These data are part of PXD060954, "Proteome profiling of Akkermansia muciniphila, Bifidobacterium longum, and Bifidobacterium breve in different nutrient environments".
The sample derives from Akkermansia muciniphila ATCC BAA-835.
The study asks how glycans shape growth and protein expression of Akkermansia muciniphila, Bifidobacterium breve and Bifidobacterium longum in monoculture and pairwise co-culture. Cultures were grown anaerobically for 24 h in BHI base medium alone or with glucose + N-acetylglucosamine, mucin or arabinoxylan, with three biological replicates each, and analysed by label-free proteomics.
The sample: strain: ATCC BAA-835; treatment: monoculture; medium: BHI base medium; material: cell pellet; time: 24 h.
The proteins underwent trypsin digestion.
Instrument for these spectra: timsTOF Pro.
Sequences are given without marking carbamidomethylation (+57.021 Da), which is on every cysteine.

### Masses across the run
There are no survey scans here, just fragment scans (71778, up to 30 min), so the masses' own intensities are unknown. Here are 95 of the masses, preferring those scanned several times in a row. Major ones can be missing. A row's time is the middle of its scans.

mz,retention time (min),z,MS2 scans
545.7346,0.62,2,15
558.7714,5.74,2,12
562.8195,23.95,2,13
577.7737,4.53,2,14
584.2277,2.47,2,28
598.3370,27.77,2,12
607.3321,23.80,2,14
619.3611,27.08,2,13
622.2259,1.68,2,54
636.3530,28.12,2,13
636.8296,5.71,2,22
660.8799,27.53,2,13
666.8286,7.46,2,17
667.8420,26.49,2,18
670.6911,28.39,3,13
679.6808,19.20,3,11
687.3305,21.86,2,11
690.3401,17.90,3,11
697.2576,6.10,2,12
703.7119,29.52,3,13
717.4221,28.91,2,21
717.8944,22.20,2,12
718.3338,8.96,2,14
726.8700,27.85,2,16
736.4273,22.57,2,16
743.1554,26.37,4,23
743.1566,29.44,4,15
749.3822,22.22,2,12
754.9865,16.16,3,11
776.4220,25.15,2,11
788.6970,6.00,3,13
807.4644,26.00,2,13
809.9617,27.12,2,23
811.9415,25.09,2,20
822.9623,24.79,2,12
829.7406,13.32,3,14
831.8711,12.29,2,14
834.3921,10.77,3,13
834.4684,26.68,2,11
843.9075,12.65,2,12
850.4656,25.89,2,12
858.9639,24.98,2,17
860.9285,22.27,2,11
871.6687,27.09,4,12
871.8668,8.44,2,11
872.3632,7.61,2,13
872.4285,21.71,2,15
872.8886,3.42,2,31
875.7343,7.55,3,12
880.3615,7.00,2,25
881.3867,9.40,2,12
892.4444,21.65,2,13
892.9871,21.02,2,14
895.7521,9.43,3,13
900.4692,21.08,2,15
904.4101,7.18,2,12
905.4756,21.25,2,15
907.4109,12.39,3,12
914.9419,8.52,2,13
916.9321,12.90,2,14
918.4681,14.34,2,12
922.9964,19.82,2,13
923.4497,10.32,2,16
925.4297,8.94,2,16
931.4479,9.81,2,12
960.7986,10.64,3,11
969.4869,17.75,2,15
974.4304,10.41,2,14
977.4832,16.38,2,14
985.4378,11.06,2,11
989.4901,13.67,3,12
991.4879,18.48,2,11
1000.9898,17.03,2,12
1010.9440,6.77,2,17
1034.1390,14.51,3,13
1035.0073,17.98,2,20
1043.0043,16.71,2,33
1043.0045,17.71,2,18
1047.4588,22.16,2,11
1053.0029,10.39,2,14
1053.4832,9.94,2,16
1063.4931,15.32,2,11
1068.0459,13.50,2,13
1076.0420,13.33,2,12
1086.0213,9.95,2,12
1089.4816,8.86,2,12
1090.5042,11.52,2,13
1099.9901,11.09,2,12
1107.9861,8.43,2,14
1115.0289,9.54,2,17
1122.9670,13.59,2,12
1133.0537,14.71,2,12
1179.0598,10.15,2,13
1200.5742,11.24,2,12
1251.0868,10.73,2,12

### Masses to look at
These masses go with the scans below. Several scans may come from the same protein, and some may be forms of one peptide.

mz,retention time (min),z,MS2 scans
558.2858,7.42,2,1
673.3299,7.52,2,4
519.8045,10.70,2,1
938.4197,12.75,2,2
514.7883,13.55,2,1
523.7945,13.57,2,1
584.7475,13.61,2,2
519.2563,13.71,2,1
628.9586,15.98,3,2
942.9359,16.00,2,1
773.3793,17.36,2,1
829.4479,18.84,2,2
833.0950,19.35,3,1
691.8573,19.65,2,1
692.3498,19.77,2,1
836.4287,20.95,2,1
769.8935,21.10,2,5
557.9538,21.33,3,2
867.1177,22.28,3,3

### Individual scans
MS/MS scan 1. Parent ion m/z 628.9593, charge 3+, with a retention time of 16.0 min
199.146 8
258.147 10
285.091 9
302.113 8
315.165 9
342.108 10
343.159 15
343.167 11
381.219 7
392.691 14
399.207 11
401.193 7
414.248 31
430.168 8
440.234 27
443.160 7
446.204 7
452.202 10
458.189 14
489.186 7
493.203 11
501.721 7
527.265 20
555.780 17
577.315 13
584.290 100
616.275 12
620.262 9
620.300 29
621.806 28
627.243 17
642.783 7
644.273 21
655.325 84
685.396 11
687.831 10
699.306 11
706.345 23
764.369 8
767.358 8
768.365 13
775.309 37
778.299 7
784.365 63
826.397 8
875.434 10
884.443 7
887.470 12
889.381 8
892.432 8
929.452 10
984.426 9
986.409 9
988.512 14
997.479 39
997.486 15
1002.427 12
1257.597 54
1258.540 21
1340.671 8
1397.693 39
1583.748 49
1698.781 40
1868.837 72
Interpretation: WDGEGVMIGGVEAGSGAHR 99%
From: PDZ/DHR/GLGF domain protein (Amuc_0175, B2ULX5)
Fragment annotation:
199.146 8 none
258.147 10 none
285.091 9 none
302.113 8 b2
315.165 9 none
342.108 10 none
343.159 15 int. GEGV
343.167 11 none
381.219 7 none
392.691 14 y8²⁺
399.207 11 none
401.193 7 none
414.248 31 none
430.168 8 none
440.234 27 y4
443.160 7 none
446.204 7 none
452.202 10 none
458.189 14 none
489.186 7 none
493.203 11 none
501.721 7 none
527.265 20 y5
555.780 17 y12²⁺
577.315 13 none
584.290 100 y6
616.275 12 none
620.262 9 none
620.300 29 none
621.806 28 none
627.243 17 none
642.783 7 none
644.273 21 b6
655.325 84 y7
685.396 11 none
687.831 10 none
699.306 11 none
706.345 23 none
764.369 8 none
767.358 8 none
768.365 13 none
775.309 37 b7
778.299 7 none
784.365 63 y8
826.397 8 none
875.434 10 none
884.443 7 none
887.470 12 none
889.381 8 none
892.432 8 none
929.452 10 none
984.426 9 b10-H2O
986.409 9 none
988.512 14 none
997.479 39 y11
997.486 15 none
1002.427 12 b10
1257.597 54 none
1258.540 21 none
1340.671 8 y14
1397.693 39 y15
1583.748 49 y17
1698.781 40 y18
1868.837 72 none

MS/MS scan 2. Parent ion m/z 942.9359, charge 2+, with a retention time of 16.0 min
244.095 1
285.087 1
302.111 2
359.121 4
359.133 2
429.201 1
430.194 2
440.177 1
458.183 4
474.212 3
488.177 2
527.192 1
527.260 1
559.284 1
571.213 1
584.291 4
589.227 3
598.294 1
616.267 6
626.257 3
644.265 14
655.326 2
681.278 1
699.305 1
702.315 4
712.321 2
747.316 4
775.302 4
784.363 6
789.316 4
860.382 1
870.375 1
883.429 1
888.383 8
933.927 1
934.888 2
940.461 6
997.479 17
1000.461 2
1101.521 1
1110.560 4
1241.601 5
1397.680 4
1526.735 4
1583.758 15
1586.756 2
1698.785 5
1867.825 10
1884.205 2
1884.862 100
Same neutral mass as scan 1, at another charge and at about the same time. Shared peaks include scan 1's y5, y6, y7, y8, y11, y15, y17 and y18.
Interpretation: WDGEGVMIGGVEAGSGAHR 99%
From: PDZ/DHR/GLGF domain protein (Amuc_0175, B2ULX5)
Fragment annotation:
244.095 1 none
285.087 1 none
302.111 2 b2
359.121 4 int. DGEG
359.133 2 b3
429.201 1 none
430.194 2 none
440.177 1 none
458.183 4 none
474.212 3 none
488.177 2 b4
527.192 1 b5-H2O
527.260 1 y5
559.284 1 none
571.213 1 none
584.291 4 y6
589.227 3 none
598.294 1 none
616.267 6 a6
626.257 3 b6-H2O
644.265 14 b6
655.326 2 y7
681.278 1 none
699.305 1 none
702.315 4 none
712.321 2 none
747.316 4 none
775.302 4 b7
784.363 6 y8
789.316 4 none
860.382 1 none
870.375 1 b8-H2O
883.429 1 y9
888.383 8 b8
933.927 1 precursor-H2O²⁺
934.888 2 none
940.461 6 y10
997.479 17 y11
1000.461 2 none
1101.521 1 b11
1110.560 4 y12
1241.601 5 y13
1397.680 4 y15
1526.735 4 y16
1583.758 15 y17
1586.756 2 none
1698.785 5 y18
1867.825 10 none
1884.205 2 none
1884.862 100 precursor

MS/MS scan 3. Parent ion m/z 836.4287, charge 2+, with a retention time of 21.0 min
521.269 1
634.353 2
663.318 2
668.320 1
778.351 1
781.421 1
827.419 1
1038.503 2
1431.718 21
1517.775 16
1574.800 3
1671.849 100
Interpretation: PGPPTALFLDQTMQR 99%
From: Protein translocase subunit SecY (secY, B2UQN0)
Fragment annotation:
521.269 1 b6
634.353 2 b7
663.318 2 y5
668.320 1 none
778.351 1 y6
781.421 1 b8
827.419 1 precursor-H2O²⁺
1038.503 2 y8
1431.718 21 none
1517.775 16 y13
1574.800 3 y14
1671.849 100 precursor

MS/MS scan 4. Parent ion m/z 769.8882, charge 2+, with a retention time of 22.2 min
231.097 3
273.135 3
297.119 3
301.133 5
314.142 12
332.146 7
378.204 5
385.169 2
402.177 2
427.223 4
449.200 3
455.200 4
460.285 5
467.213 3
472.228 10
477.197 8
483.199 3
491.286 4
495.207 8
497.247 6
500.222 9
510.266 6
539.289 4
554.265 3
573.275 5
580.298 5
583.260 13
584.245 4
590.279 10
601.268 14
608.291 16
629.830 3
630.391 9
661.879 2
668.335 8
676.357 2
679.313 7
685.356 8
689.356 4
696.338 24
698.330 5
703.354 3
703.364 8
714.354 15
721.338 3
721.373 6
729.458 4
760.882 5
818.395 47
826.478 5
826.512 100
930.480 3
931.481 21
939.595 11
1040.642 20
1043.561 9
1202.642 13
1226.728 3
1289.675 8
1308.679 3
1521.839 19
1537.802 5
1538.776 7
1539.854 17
Interpretation: TETYILPSWICR 99%
From: PDZ/DHR/GLGF domain protein (Amuc_0175, B2ULX5)
Fragment annotation:
231.097 3 b2
273.135 3 none
297.119 3 none
301.133 5 none
314.142 12 none
332.146 7 b3
378.204 5 int. TYI
385.169 2 none
402.177 2 none
427.223 4 none
449.200 3 none
455.200 4 none
460.285 5 none
467.213 3 a4
472.228 10 none
477.197 8 b4-H2O
483.199 3 none
491.286 4 int. TYIL
495.207 8 b4
497.247 6 none
500.222 9 none
510.266 6 none
539.289 4 none
554.265 3 none
573.275 5 none
580.298 5 a5
583.260 13 none
584.245 4 none
590.279 10 b5-H2O
601.268 14 none
608.291 16 b5
629.830 3 none
630.391 9 none
661.879 2 none
668.335 8 none
676.357 2 none
679.313 7 none
685.356 8 none
689.356 4 none
696.338 24 none
698.330 5 none
703.354 3 none
703.364 8 b6-H2O
714.354 15 none
721.338 3 y5
721.373 6 b6
729.458 4 none
760.882 5 precursor-H2O²⁺
818.395 47 y6
826.478 5 none
826.512 100 none
930.480 3 none
931.481 21 y7
939.595 11 none
1040.642 20 none
1043.561 9 none
1202.642 13 none
1226.728 3 none
1289.675 8 none
1308.679 3 y10
1521.839 19 none
1537.802 5 none
1538.776 7 none
1539.854 17 none
Apparently also in the isolation window: AQNWTIPVGITIAR (2+), giving y4 at 460.285 | b4 at 500.222 | b5 at 601.268 | y6 at 630.391 | b6 at 714.354 | y7 at 729.458 | y8 at 826.512 | y9 at 939.595 | y10 at 1040.642 | y11 at 1226.728

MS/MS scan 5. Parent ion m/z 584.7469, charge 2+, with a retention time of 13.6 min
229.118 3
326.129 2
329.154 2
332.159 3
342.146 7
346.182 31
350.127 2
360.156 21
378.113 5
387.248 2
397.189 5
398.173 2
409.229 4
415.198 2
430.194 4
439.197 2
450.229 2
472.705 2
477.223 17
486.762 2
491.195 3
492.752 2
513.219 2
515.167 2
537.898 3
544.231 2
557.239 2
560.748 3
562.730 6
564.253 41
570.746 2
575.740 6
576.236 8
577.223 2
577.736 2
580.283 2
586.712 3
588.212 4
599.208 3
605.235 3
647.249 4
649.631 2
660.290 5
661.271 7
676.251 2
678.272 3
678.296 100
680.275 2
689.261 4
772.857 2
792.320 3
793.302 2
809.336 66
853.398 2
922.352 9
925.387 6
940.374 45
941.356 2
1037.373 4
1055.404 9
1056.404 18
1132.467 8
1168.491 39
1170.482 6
Interpretation: LDMMNSMGNR 99%
From: PDZ/DHR/GLGF domain protein (Amuc_0175, B2ULX5)
Fragment annotation:
229.118 3 b2
326.129 2 none
329.154 2 y3-NH3
332.159 3 a3
342.146 7 b3-H2O
346.182 31 y3
350.127 2 none
360.156 21 b3
378.113 5 int. DMM
387.248 2 none
397.189 5 none
398.173 2 none
409.229 4 none
415.198 2 none
430.194 4 none
439.197 2 none
450.229 2 none
472.705 2 none
477.223 17 y4
486.762 2 none
491.195 3 b4
492.752 2 none
513.219 2 none
515.167 2 none
537.898 3 none
544.231 2 none
557.239 2 none
560.748 3 none
562.730 6 none
564.253 41 y5
570.746 2 none
575.740 6 precursor-H2O²⁺
576.236 8 precursor-NH3²⁺
577.223 2 none
577.736 2 none
580.283 2 none
586.712 3 none
588.212 4 b5-NH3
599.208 3 none
605.235 3 b5
647.249 4 none
649.631 2 none
660.290 5 y6-H2O
661.271 7 y6-NH3
676.251 2 none
678.272 3 none
678.296 100 y6
680.275 2 none
689.261 4 none
772.857 2 none
792.320 3 y7-NH3
793.302 2 none
809.336 66 y7
853.398 2 none
922.352 9 y8-H2O
925.387 6 none
940.374 45 y8
941.356 2 none
1037.373 4 none
1055.404 9 y9
1056.404 18 none
1132.467 8 none
1168.491 39 precursor
1170.482 6 none

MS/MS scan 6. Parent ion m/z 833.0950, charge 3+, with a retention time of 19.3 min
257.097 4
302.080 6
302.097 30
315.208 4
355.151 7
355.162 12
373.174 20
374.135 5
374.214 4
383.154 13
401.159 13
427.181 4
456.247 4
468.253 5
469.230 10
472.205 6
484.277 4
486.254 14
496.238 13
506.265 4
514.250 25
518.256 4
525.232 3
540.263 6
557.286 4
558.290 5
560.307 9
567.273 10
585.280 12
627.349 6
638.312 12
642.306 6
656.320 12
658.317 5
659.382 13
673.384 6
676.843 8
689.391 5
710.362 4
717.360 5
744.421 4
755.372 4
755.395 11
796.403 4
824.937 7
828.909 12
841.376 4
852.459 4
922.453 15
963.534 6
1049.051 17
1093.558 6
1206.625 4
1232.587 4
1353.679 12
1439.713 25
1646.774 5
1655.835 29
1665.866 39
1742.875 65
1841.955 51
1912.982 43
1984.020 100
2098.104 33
Interpretation: EGDVIAAVSPTGHVSDFGVVSVAQR 90%
From: PDZ/DHR/GLGF domain protein (Amuc_0175, B2ULX5)
Fragment annotation:
257.097 4 none
302.080 6 none
302.097 30 b3
315.208 4 none
355.151 7 none
355.162 12 none
373.174 20 none
374.135 5 none
374.214 4 y3
383.154 13 b4-H2O
401.159 13 b4
427.181 4 none
456.247 4 none
468.253 5 none
469.230 10 none
472.205 6 none
484.277 4 none
486.254 14 a5
496.238 13 b5-H2O
506.265 4 none
514.250 25 b5
518.256 4 none
525.232 3 none
540.263 6 none
557.286 4 none
558.290 5 none
560.307 9 y5
567.273 10 b6-H2O
585.280 12 b6
627.349 6 none
638.312 12 b7-H2O
642.306 6 none
656.320 12 b7
658.317 5 none
659.382 13 y6
673.384 6 none
676.843 8 none
689.391 5 none
710.362 4 none
717.360 5 none
744.421 4 none
755.372 4 none
755.395 11 b8
796.403 4 none
824.937 7 none
828.909 12 none
841.376 4 none
852.459 4 none
922.453 15 none
963.534 6 none
1049.051 17 y21²⁺
1093.558 6 none
1206.625 4 none
1232.587 4 none
1353.679 12 none
1439.713 25 y14-H2O
1646.774 5 none
1655.835 29 y16
1665.866 39 none
1742.875 65 y17
1841.955 51 y18
1912.982 43 y19
1984.020 100 y20
2098.104 33 none

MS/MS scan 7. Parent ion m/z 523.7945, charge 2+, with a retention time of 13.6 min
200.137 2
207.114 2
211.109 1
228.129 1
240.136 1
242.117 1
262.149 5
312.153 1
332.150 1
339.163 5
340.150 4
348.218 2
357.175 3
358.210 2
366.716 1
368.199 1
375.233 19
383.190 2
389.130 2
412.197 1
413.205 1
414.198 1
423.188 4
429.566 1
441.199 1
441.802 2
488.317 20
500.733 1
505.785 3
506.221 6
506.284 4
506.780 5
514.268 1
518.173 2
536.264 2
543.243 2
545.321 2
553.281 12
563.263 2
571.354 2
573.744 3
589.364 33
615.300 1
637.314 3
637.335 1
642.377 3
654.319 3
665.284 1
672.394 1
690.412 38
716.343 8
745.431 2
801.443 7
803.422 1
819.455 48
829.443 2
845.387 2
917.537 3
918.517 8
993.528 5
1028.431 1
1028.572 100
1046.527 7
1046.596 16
Interpretation: QVETTLLSR 99%
From: Protein translocase subunit SecY (secY, B2UQN0)
Fragment annotation:
200.137 2 a2
207.114 2 none
211.109 1 b2-NH3
228.129 1 none
240.136 1 none
242.117 1 none
262.149 5 y2
312.153 1 none
332.150 1 none
339.163 5 b3-H2O
340.150 4 b3-NH3
348.218 2 none
357.175 3 b3
358.210 2 y3-NH3
366.716 1 none
368.199 1 none
375.233 19 y3
383.190 2 none
389.130 2 none
412.197 1 none
413.205 1 none
414.198 1 none
423.188 4 none
429.566 1 none
441.199 1 b4-NH3
441.802 2 none
488.317 20 y4
500.733 1 none
505.785 3 none
506.221 6 none
506.284 4 none
506.780 5 none
514.268 1 none
518.173 2 none
536.264 2 none
543.243 2 none
545.321 2 none
553.281 12 none
563.263 2 none
571.354 2 y5-H2O
573.744 3 none
589.364 33 y5
615.300 1 none
637.314 3 none
637.335 1 none
642.377 3 none
654.319 3 none
665.284 1 none
672.394 1 y6-H2O
690.412 38 y6
716.343 8 none
745.431 2 none
801.443 7 y7-H2O
803.422 1 none
819.455 48 y7
829.443 2 none
845.387 2 none
917.537 3 none
918.517 8 y8
993.528 5 none
1028.431 1 none
1028.572 100 none
1046.527 7 none
1046.596 16 none

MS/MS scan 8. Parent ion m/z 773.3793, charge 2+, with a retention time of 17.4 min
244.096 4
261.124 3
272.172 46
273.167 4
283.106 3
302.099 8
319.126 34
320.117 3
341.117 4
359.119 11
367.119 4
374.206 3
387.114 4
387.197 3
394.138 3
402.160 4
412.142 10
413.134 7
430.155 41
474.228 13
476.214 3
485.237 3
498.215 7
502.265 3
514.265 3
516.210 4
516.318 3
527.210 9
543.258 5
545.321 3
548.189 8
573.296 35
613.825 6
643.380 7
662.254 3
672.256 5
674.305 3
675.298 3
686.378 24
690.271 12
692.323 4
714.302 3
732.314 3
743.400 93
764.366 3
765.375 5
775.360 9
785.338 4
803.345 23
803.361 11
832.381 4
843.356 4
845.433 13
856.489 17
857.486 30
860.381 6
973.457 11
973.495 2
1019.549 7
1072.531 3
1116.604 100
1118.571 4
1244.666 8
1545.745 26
Interpretation: ADDQPYLGIVSDPR 99%
From: PDZ/DHR/GLGF domain protein (Amuc_0175, B2ULX5)
Fragment annotation:
244.096 4 none
261.124 3 int. PY
272.172 46 y2
273.167 4 none
283.106 3 none
302.099 8 b3
319.126 34 none
320.117 3 none
341.117 4 none
359.119 11 int. DDQ
367.119 4 none
374.206 3 int. PYL
387.114 4 none
387.197 3 y3
394.138 3 none
402.160 4 a4
412.142 10 b4-H2O
413.134 7 b4-NH3
430.155 41 b4
474.228 13 y4
476.214 3 none
485.237 3 none
498.215 7 none
502.265 3 int. QPYL
514.265 3 none
516.210 4 none
516.318 3 none
527.210 9 b5
543.258 5 none
545.321 3 none
548.189 8 none
573.296 35 y5
613.825 6 y11-H2O²⁺
643.380 7 int. PYLGIV
662.254 3 none
672.256 5 b6-H2O
674.305 3 none
675.298 3 none
686.378 24 y6
690.271 12 b6
692.323 4 none
714.302 3 none
732.314 3 none
743.400 93 y7
764.366 3 precursor-H2O²⁺
765.375 5 none
775.360 9 a7
785.338 4 b7-H2O
803.345 23 none
803.361 11 b7
832.381 4 a8
843.356 4 b8-NH3
845.433 13 none
856.489 17 y8
857.486 30 none
860.381 6 b8
973.457 11 b9
973.495 2 none
1019.549 7 y9
1072.531 3 b10
1116.604 100 y10
1118.571 4 none
1244.666 8 y11
1545.745 26 precursor

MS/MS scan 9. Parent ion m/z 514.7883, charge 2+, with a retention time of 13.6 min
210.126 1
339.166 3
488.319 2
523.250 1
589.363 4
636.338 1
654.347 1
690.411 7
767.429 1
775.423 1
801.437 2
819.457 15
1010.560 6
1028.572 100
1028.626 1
Interpretation: none found

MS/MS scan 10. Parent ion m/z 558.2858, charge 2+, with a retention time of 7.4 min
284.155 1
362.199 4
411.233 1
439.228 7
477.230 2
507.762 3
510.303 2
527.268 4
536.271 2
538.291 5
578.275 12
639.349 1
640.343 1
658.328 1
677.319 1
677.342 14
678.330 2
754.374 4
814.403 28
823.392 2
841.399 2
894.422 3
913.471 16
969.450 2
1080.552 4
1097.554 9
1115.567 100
Interpretation: not identified

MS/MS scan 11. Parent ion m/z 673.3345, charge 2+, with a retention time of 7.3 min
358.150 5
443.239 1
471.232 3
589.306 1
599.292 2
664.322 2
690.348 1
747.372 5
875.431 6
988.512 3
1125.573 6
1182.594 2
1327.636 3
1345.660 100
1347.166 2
Interpretation: YGHIQGTGAAAGSR 99%
From: Protein translocase subunit SecY (secY, B2UQN0)
Fragment annotation:
358.150 5 b3
443.239 1 y5-H2O
471.232 3 b4
589.306 1 y7
599.292 2 b5
664.322 2 precursor-H2O²⁺
690.348 1 y8
747.372 5 y9
875.431 6 y10
988.512 3 y11
1125.573 6 y12
1182.594 2 y13
1327.636 3 none
1345.660 100 precursor
1347.166 2 none

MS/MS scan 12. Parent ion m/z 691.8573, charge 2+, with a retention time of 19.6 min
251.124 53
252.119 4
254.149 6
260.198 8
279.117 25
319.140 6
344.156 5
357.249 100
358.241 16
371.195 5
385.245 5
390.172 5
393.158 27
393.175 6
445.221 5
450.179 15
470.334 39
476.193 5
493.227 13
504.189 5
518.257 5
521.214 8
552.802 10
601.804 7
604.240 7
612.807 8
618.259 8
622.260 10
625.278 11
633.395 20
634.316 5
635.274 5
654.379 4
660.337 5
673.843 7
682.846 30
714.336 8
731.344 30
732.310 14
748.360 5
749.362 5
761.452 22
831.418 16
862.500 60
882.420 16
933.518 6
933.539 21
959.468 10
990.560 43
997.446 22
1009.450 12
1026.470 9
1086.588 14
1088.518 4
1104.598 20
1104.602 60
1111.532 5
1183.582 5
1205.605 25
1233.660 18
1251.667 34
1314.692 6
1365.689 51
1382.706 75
Interpretation: MFNGATQYLPLK 99%
From: Protein translocase subunit SecY (secY, B2UQN0)
Fragment annotation:
251.124 53 a2
252.119 4 none
254.149 6 none
260.198 8 y2
279.117 25 b2
319.140 6 int. FNG
344.156 5 int. NGAT
357.249 100 y3
358.241 16 none
371.195 5 none
385.245 5 none
390.172 5 none
393.158 27 b3
393.175 6 int. TQY
445.221 5 none
450.179 15 b4
470.334 39 y4
476.193 5 none
493.227 13 none
504.189 5 b5-NH3
518.257 5 none
521.214 8 b5
552.802 10 y10²⁺
601.804 7 none
604.240 7 none
612.807 8 none
618.259 8 none
622.260 10 b6
625.278 11 none
633.395 20 y5
634.316 5 none
635.274 5 none
654.379 4 none
660.337 5 none
673.843 7 none
682.846 30 precursor-H2O²⁺
714.336 8 none
731.344 30 none
732.310 14 b7-H2O
748.360 5 none
749.362 5 none
761.452 22 y6
831.418 16 none
862.500 60 y7
882.420 16 none
933.518 6 none
933.539 21 y8
959.468 10 none
990.560 43 y9
997.446 22 none
1009.450 12 b9-NH3
1026.470 9 b9
1086.588 14 y10-H2O
1088.518 4 none
1104.598 20 none
1104.602 60 y10
1111.532 5 none
1183.582 5 none
1205.605 25 none
1233.660 18 y11-H2O
1251.667 34 y11
1314.692 6 none
1365.689 51 none
1382.706 75 precursor
Apparently also in the isolation window: GTLLDGTVFDDTK (2+), giving b4 at 385.245 | y5 at 625.278 | y8 at 882.420 | y9 at 997.446

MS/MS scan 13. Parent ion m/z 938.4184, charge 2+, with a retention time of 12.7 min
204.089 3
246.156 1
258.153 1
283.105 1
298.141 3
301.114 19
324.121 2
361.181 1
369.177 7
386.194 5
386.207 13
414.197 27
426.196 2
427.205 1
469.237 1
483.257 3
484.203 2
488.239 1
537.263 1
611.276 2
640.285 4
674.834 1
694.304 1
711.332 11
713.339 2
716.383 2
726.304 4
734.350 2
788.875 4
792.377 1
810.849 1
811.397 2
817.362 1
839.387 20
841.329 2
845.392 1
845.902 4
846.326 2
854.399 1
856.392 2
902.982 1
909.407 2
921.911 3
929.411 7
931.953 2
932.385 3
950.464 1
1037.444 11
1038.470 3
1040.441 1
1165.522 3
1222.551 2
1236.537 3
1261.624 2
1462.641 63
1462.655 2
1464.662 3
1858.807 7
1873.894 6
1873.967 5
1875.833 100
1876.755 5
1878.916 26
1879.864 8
Interpretation: GENIPEAQPVDDSYDAR 99%
From: PDZ/DHR/GLGF domain protein (Amuc_0175, B2ULX5)
Fragment annotation:
204.089 3 none
246.156 1 y2
258.153 1 none
283.105 1 b3-H2O
298.141 3 int. PEA
301.114 19 b3
324.121 2 none
361.181 1 y3
369.177 7 none
386.194 5 none
386.207 13 none
414.197 27 b4
426.196 2 int. PEAQ
427.205 1 none
469.237 1 none
483.257 3 none
484.203 2 none
488.239 1 none
537.263 1 none
611.276 2 y5
640.285 4 b6
674.834 1 none
694.304 1 b7-NH3
711.332 11 b7
713.339 2 none
716.383 2 none
726.304 4 y6
734.350 2 none
788.875 4 none
792.377 1 none
810.849 1 none
811.397 2 a8
817.362 1 none
839.387 20 b8
841.329 2 y7
845.392 1 y15²⁺
845.902 4 none
846.326 2 none
854.399 1 none
856.392 2 none
902.982 1 none
909.407 2 none
921.911 3 none
929.411 7 precursor-H2O²⁺
931.953 2 none
932.385 3 none
950.464 1 none
1037.444 11 y9
1038.470 3 none
1040.441 1 none
1165.522 3 y10
1222.551 2 none
1236.537 3 y11
1261.624 2 none
1462.641 63 y13
1462.655 2 none
1464.662 3 none
1858.807 7 none
1873.894 6 none
1873.967 5 none
1875.833 100 precursor
1876.755 5 none
1878.916 26 none
1879.864 8 none

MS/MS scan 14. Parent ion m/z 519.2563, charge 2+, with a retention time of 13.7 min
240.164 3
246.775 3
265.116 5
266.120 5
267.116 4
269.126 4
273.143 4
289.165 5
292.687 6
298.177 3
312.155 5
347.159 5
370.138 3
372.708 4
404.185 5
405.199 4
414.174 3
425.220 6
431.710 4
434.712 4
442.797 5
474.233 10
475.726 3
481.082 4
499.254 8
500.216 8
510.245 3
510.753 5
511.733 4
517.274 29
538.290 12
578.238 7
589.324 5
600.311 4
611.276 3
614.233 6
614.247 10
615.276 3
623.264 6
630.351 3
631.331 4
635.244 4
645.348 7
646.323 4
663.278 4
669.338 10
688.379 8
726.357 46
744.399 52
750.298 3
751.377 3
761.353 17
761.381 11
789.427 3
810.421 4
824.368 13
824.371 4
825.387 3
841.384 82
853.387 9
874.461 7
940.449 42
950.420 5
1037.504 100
Interpretation: PVDGMYSIR 99%
From: PDZ/DHR/GLGF domain protein (Amuc_0175, B2ULX5)
Fragment annotation:
240.164 3 none
246.775 3 none
265.116 5 none
266.120 5 none
267.116 4 none
269.126 4 none
273.143 4 none
289.165 5 none
292.687 6 none
298.177 3 none
312.155 5 b3
347.159 5 none
370.138 3 none
372.708 4 none
404.185 5 none
405.199 4 none
414.174 3 none
425.220 6 none
431.710 4 none
434.712 4 none
442.797 5 none
474.233 10 none
475.726 3 none
481.082 4 none
499.254 8 none
500.216 8 b5
510.245 3 precursor-H2O²⁺
510.753 5 none
511.733 4 none
517.274 29 none
538.290 12 y4
578.238 7 none
589.324 5 none
600.311 4 none
611.276 3 none
614.233 6 none
614.247 10 none
615.276 3 none
623.264 6 none
630.351 3 none
631.331 4 none
635.244 4 none
645.348 7 none
646.323 4 none
663.278 4 b6
669.338 10 y5
688.379 8 none
726.357 46 y6
744.399 52 none
750.298 3 none
751.377 3 none
761.353 17 none
761.381 11 none
789.427 3 none
810.421 4 none
824.368 13 none
824.371 4 none
825.387 3 none
841.384 82 y7
853.387 9 none
874.461 7 none
940.449 42 y8
950.420 5 none
1037.504 100 precursor

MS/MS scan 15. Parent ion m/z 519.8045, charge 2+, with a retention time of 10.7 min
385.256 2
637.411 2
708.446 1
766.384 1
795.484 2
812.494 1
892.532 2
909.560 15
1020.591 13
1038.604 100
Interpretation: no confident match

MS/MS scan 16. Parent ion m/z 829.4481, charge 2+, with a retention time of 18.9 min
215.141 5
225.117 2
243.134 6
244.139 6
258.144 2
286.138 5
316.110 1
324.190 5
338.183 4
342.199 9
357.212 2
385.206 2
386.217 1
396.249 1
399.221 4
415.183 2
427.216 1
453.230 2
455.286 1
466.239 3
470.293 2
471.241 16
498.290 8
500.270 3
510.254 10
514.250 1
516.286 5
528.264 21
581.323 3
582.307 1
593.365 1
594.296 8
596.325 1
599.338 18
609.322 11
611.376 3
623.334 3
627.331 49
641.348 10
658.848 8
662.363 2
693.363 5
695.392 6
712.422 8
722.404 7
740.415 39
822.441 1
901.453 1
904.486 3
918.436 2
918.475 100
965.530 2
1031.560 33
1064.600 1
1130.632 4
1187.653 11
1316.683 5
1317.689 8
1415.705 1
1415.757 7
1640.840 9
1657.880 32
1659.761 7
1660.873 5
Interpretation: ELVEGVLPQVQQYR 99%
From: PDZ/DHR/GLGF domain protein (Amuc_0175, B2ULX5)
Fragment annotation:
215.141 5 a2
225.117 2 none
243.134 6 b2
244.139 6 none
258.144 2 none
286.138 5 int. VEG
316.110 1 none
324.190 5 b3-H2O
338.183 4 y2
342.199 9 b3
357.212 2 none
385.206 2 int. VEGV
386.217 1 none
396.249 1 none
399.221 4 int. LVEG
415.183 2 none
427.216 1 none
453.230 2 b4-H2O
455.286 1 none
466.239 3 y3
470.293 2 none
471.241 16 b4
498.290 8 none
500.270 3 a5
510.254 10 b5-H2O
514.250 1 none
516.286 5 y8²⁺
528.264 21 b5
581.323 3 none
582.307 1 none
593.365 1 none
594.296 8 y4
596.325 1 none
599.338 18 a6
609.322 11 b6-H2O
611.376 3 none
623.334 3 none
627.331 49 b6
641.348 10 none
658.848 8 y11²⁺
662.363 2 none
693.363 5 y5
695.392 6 none
712.422 8 a7
722.404 7 b7-H2O
740.415 39 b7
822.441 1 none
901.453 1 y7-NH3
904.486 3 none
918.436 2 none
918.475 100 y7
965.530 2 b9
1031.560 33 y8
1064.600 1 b10
1130.632 4 y9
1187.653 11 y10
1316.683 5 y11
1317.689 8 none
1415.705 1 none
1415.757 7 y12
1640.840 9 none
1657.880 32 precursor
1659.761 7 none
1660.873 5 none

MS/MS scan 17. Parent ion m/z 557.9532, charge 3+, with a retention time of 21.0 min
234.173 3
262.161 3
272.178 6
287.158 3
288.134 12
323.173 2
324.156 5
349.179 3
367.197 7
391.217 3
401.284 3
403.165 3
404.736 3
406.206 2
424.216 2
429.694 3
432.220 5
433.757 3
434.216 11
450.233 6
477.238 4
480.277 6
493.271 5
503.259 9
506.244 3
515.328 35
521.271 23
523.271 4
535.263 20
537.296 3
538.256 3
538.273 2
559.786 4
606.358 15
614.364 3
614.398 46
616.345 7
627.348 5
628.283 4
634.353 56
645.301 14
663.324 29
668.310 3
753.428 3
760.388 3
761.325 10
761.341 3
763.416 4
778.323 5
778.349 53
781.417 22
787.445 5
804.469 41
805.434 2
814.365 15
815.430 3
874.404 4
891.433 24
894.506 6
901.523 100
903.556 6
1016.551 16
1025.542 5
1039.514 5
Same neutral mass as scan 3, at another charge and at about the same time. The peaks in common include scan 3's b6, b7, b8, y5 and y6.
Interpretation: PGPPTALFLDQTMQR 99%
From: Protein translocase subunit SecY (secY, B2UQN0)
Fragment annotation:
234.173 3 none
262.161 3 none
272.178 6 none
287.158 3 none
288.134 12 none
323.173 2 none
324.156 5 none
349.179 3 none
367.197 7 int. PPTA
391.217 3 none
401.284 3 none
403.165 3 none
404.736 3 none
406.206 2 none
424.216 2 none
429.694 3 none
432.220 5 b5-H2O
433.757 3 none
434.216 11 y3
450.233 6 b5
477.238 4 none
480.277 6 int. PPTAL
493.271 5 none
503.259 9 b6-H2O
506.244 3 none
515.328 35 none
521.271 23 b6
523.271 4 none
535.263 20 y4
537.296 3 none
538.256 3 none
538.273 2 none
559.786 4 none
606.358 15 a7
614.364 3 none
614.398 46 none
616.345 7 b7-H2O
627.348 5 int. PPTALF
628.283 4 none
634.353 56 b7
645.301 14 none
663.324 29 y5
668.310 3 none
753.428 3 a8
760.388 3 none
761.325 10 y6-NH3
761.341 3 none
763.416 4 b8-H2O
778.323 5 none
778.349 53 y6
781.417 22 b8
787.445 5 none
804.469 41 none
805.434 2 none
814.365 15 none
815.430 3 none
874.404 4 y7-NH3
891.433 24 y7
894.506 6 b9
901.523 100 none
903.556 6 none
1016.551 16 none
1025.542 5 none
1039.514 5 none

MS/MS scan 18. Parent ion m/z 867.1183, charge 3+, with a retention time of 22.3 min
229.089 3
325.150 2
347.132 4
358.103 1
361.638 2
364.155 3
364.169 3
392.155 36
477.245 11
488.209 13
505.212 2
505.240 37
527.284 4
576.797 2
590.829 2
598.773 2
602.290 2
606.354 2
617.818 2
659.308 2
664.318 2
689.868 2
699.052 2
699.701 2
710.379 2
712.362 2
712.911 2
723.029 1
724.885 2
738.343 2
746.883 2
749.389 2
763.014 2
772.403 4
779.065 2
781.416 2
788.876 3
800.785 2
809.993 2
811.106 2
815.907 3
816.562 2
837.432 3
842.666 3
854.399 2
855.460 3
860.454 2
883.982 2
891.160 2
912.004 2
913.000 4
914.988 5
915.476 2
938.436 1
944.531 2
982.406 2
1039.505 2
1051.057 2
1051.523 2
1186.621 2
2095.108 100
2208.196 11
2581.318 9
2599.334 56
Interpretation: NGGYIPGIRPGPPTALFLDQTMQR 90%
From: Protein translocase subunit SecY (secY, B2UQN0)
Fragment annotation:
229.089 3 b3
325.150 2 none
347.132 4 none
358.103 1 none
361.638 2 none
364.155 3 none
364.169 3 none
392.155 36 b4
477.245 11 a5
488.209 13 b5-NH3
505.212 2 none
505.240 37 b5
527.284 4 none
576.797 2 none
590.829 2 none
598.773 2 none
602.290 2 b6
606.354 2 none
617.818 2 none
659.308 2 b7
664.318 2 none
689.868 2 none
699.052 2 none
699.701 2 none
710.379 2 none
712.362 2 none
712.911 2 none
723.029 1 none
724.885 2 b15²⁺
738.343 2 none
746.883 2 none
749.389 2 none
763.014 2 none
772.403 4 b8
779.065 2 none
781.416 2 b16²⁺
788.876 3 none
800.785 2 none
809.993 2 none
811.106 2 none
815.907 3 none
816.562 2 none
837.432 3 none
842.666 3 none
854.399 2 none
855.460 3 none
860.454 2 none
883.982 2 none
891.160 2 none
912.004 2 none
913.000 4 none
914.988 5 none
915.476 2 none
938.436 1 none
944.531 2 none
982.406 2 none
1039.505 2 none
1051.057 2 none
1051.523 2 none
1186.621 2 none
2095.108 100 y19
2208.196 11 y20
2581.318 9 none
2599.334 56 precursor

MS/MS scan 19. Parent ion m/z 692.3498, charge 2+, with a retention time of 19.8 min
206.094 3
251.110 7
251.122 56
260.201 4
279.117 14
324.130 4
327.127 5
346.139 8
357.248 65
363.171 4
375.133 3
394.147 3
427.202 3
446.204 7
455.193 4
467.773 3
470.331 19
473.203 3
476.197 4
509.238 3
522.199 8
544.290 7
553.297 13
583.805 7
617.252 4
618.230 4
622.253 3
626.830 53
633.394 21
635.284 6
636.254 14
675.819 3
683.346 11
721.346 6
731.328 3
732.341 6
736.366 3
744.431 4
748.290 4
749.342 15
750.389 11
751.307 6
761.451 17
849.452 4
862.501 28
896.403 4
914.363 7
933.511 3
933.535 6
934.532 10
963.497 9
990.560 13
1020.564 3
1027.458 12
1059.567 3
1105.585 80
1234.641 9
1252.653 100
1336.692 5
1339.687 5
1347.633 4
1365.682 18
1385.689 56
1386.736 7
Against scan 12, the neutral mass is about 0.98 Da heavier. The peaks in common include scan 12's y2, y3, y4, y5, y6, y7, y8 and y9. Moved by the same mass, divided by the ion's charge: scan 12's b3 to 394.147, b5 to 522.199, b9 to 1027.458, y10 to 1105.585, y10²⁺ to 553.297.
Interpretation: MFN[+0.9840]GATQYLPLK 99%
From: Protein translocase subunit SecY (secY, B2UQN0)
Fragment annotation:
206.094 3 none
251.110 7 none
251.122 56 a2
260.201 4 y2
279.117 14 b2
324.130 4 none
327.127 5 none
346.139 8 none
357.248 65 y3
363.171 4 none
375.133 3 none
394.147 3 b3
427.202 3 none
446.204 7 none
455.193 4 none
467.773 3 none
470.331 19 y4
473.203 3 none
476.197 4 none
509.238 3 none
522.199 8 b5
544.290 7 y10-H2O²⁺
553.297 13 y10²⁺
583.805 7 none
617.252 4 none
618.230 4 none
622.253 3 none
626.830 53 y11²⁺
633.394 21 y5
635.284 6 none
636.254 14 none
675.819 3 none
683.346 11 precursor-H2O²⁺
721.346 6 none
731.328 3 none
732.341 6 none
736.366 3 none
744.431 4 y6-NH3
748.290 4 none
749.342 15 none
750.389 11 none
751.307 6 b7
761.451 17 y6
849.452 4 none
862.501 28 y7
896.403 4 none
914.363 7 b8
933.511 3 none
933.535 6 y8
934.532 10 none
963.497 9 none
990.560 13 y9
1020.564 3 none
1027.458 12 b9
1059.567 3 none
1105.585 80 y10
1234.641 9 y11-H2O
1252.653 100 y11
1336.692 5 none
1339.687 5 none
1347.633 4 none
1365.682 18 none
1385.689 56 none
1386.736 7 none

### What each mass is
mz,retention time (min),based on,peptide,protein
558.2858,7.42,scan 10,no label,-
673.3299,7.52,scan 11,YGHIQGTGAAAGSR,secY
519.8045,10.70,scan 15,no label,-
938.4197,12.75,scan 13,GENIPEAQPVDDSYDAR,PDZ/DHR/GLGF domain protein (B2ULX5)
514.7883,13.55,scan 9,no label,-
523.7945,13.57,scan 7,QVETTLLSR,secY
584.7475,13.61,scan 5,LDMMNSMGNR,PDZ/DHR/GLGF domain protein (B2ULX5)
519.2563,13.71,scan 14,PVDGMYSIR,PDZ/DHR/GLGF domain protein (B2ULX5)
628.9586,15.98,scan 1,WDGEGVMIGGVEAGSGAHR,PDZ/DHR/GLGF domain protein (B2ULX5)
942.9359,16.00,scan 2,WDGEGVMIGGVEAGSGAHR,PDZ/DHR/GLGF domain protein (B2ULX5)
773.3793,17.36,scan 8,ADDQPYLGIVSDPR,PDZ/DHR/GLGF domain protein (B2ULX5)
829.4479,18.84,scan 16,ELVEGVLPQVQQYR,PDZ/DHR/GLGF domain protein (B2ULX5)
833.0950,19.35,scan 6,EGDVIAAVSPTGHVSDFGVVSVAQR,PDZ/DHR/GLGF domain protein (B2ULX5)
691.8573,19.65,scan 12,MFNGATQYLPLK,secY
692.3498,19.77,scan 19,MFN[+0.9840]GATQYLPLK,secY
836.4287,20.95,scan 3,PGPPTALFLDQTMQR,secY
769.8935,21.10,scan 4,TETYILPSWICR,PDZ/DHR/GLGF domain protein (B2ULX5)
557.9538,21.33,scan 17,PGPPTALFLDQTMQR,secY
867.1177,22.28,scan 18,NGGYIPGIRPGPPTALFLDQTMQR,secY

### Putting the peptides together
- Scans 1, 2, 4, 5, 6, 8, 13, 14 and 16: 8 peptides of PDZ/DHR/GLGF domain protein (Amuc_0175, B2ULX5). These scans cover residues 141-165, 169-201, 217-225, 268-277, 322-347 and 351-367 of its 390 residues.
- Scans 3, 7, 11, 12, 17, 18 and 19: 5 peptides of Protein translocase subunit SecY (secY, B2UQN0). These scans cover residues 272-283, 366-389, 440-448 and 463-476 of its 500 residues.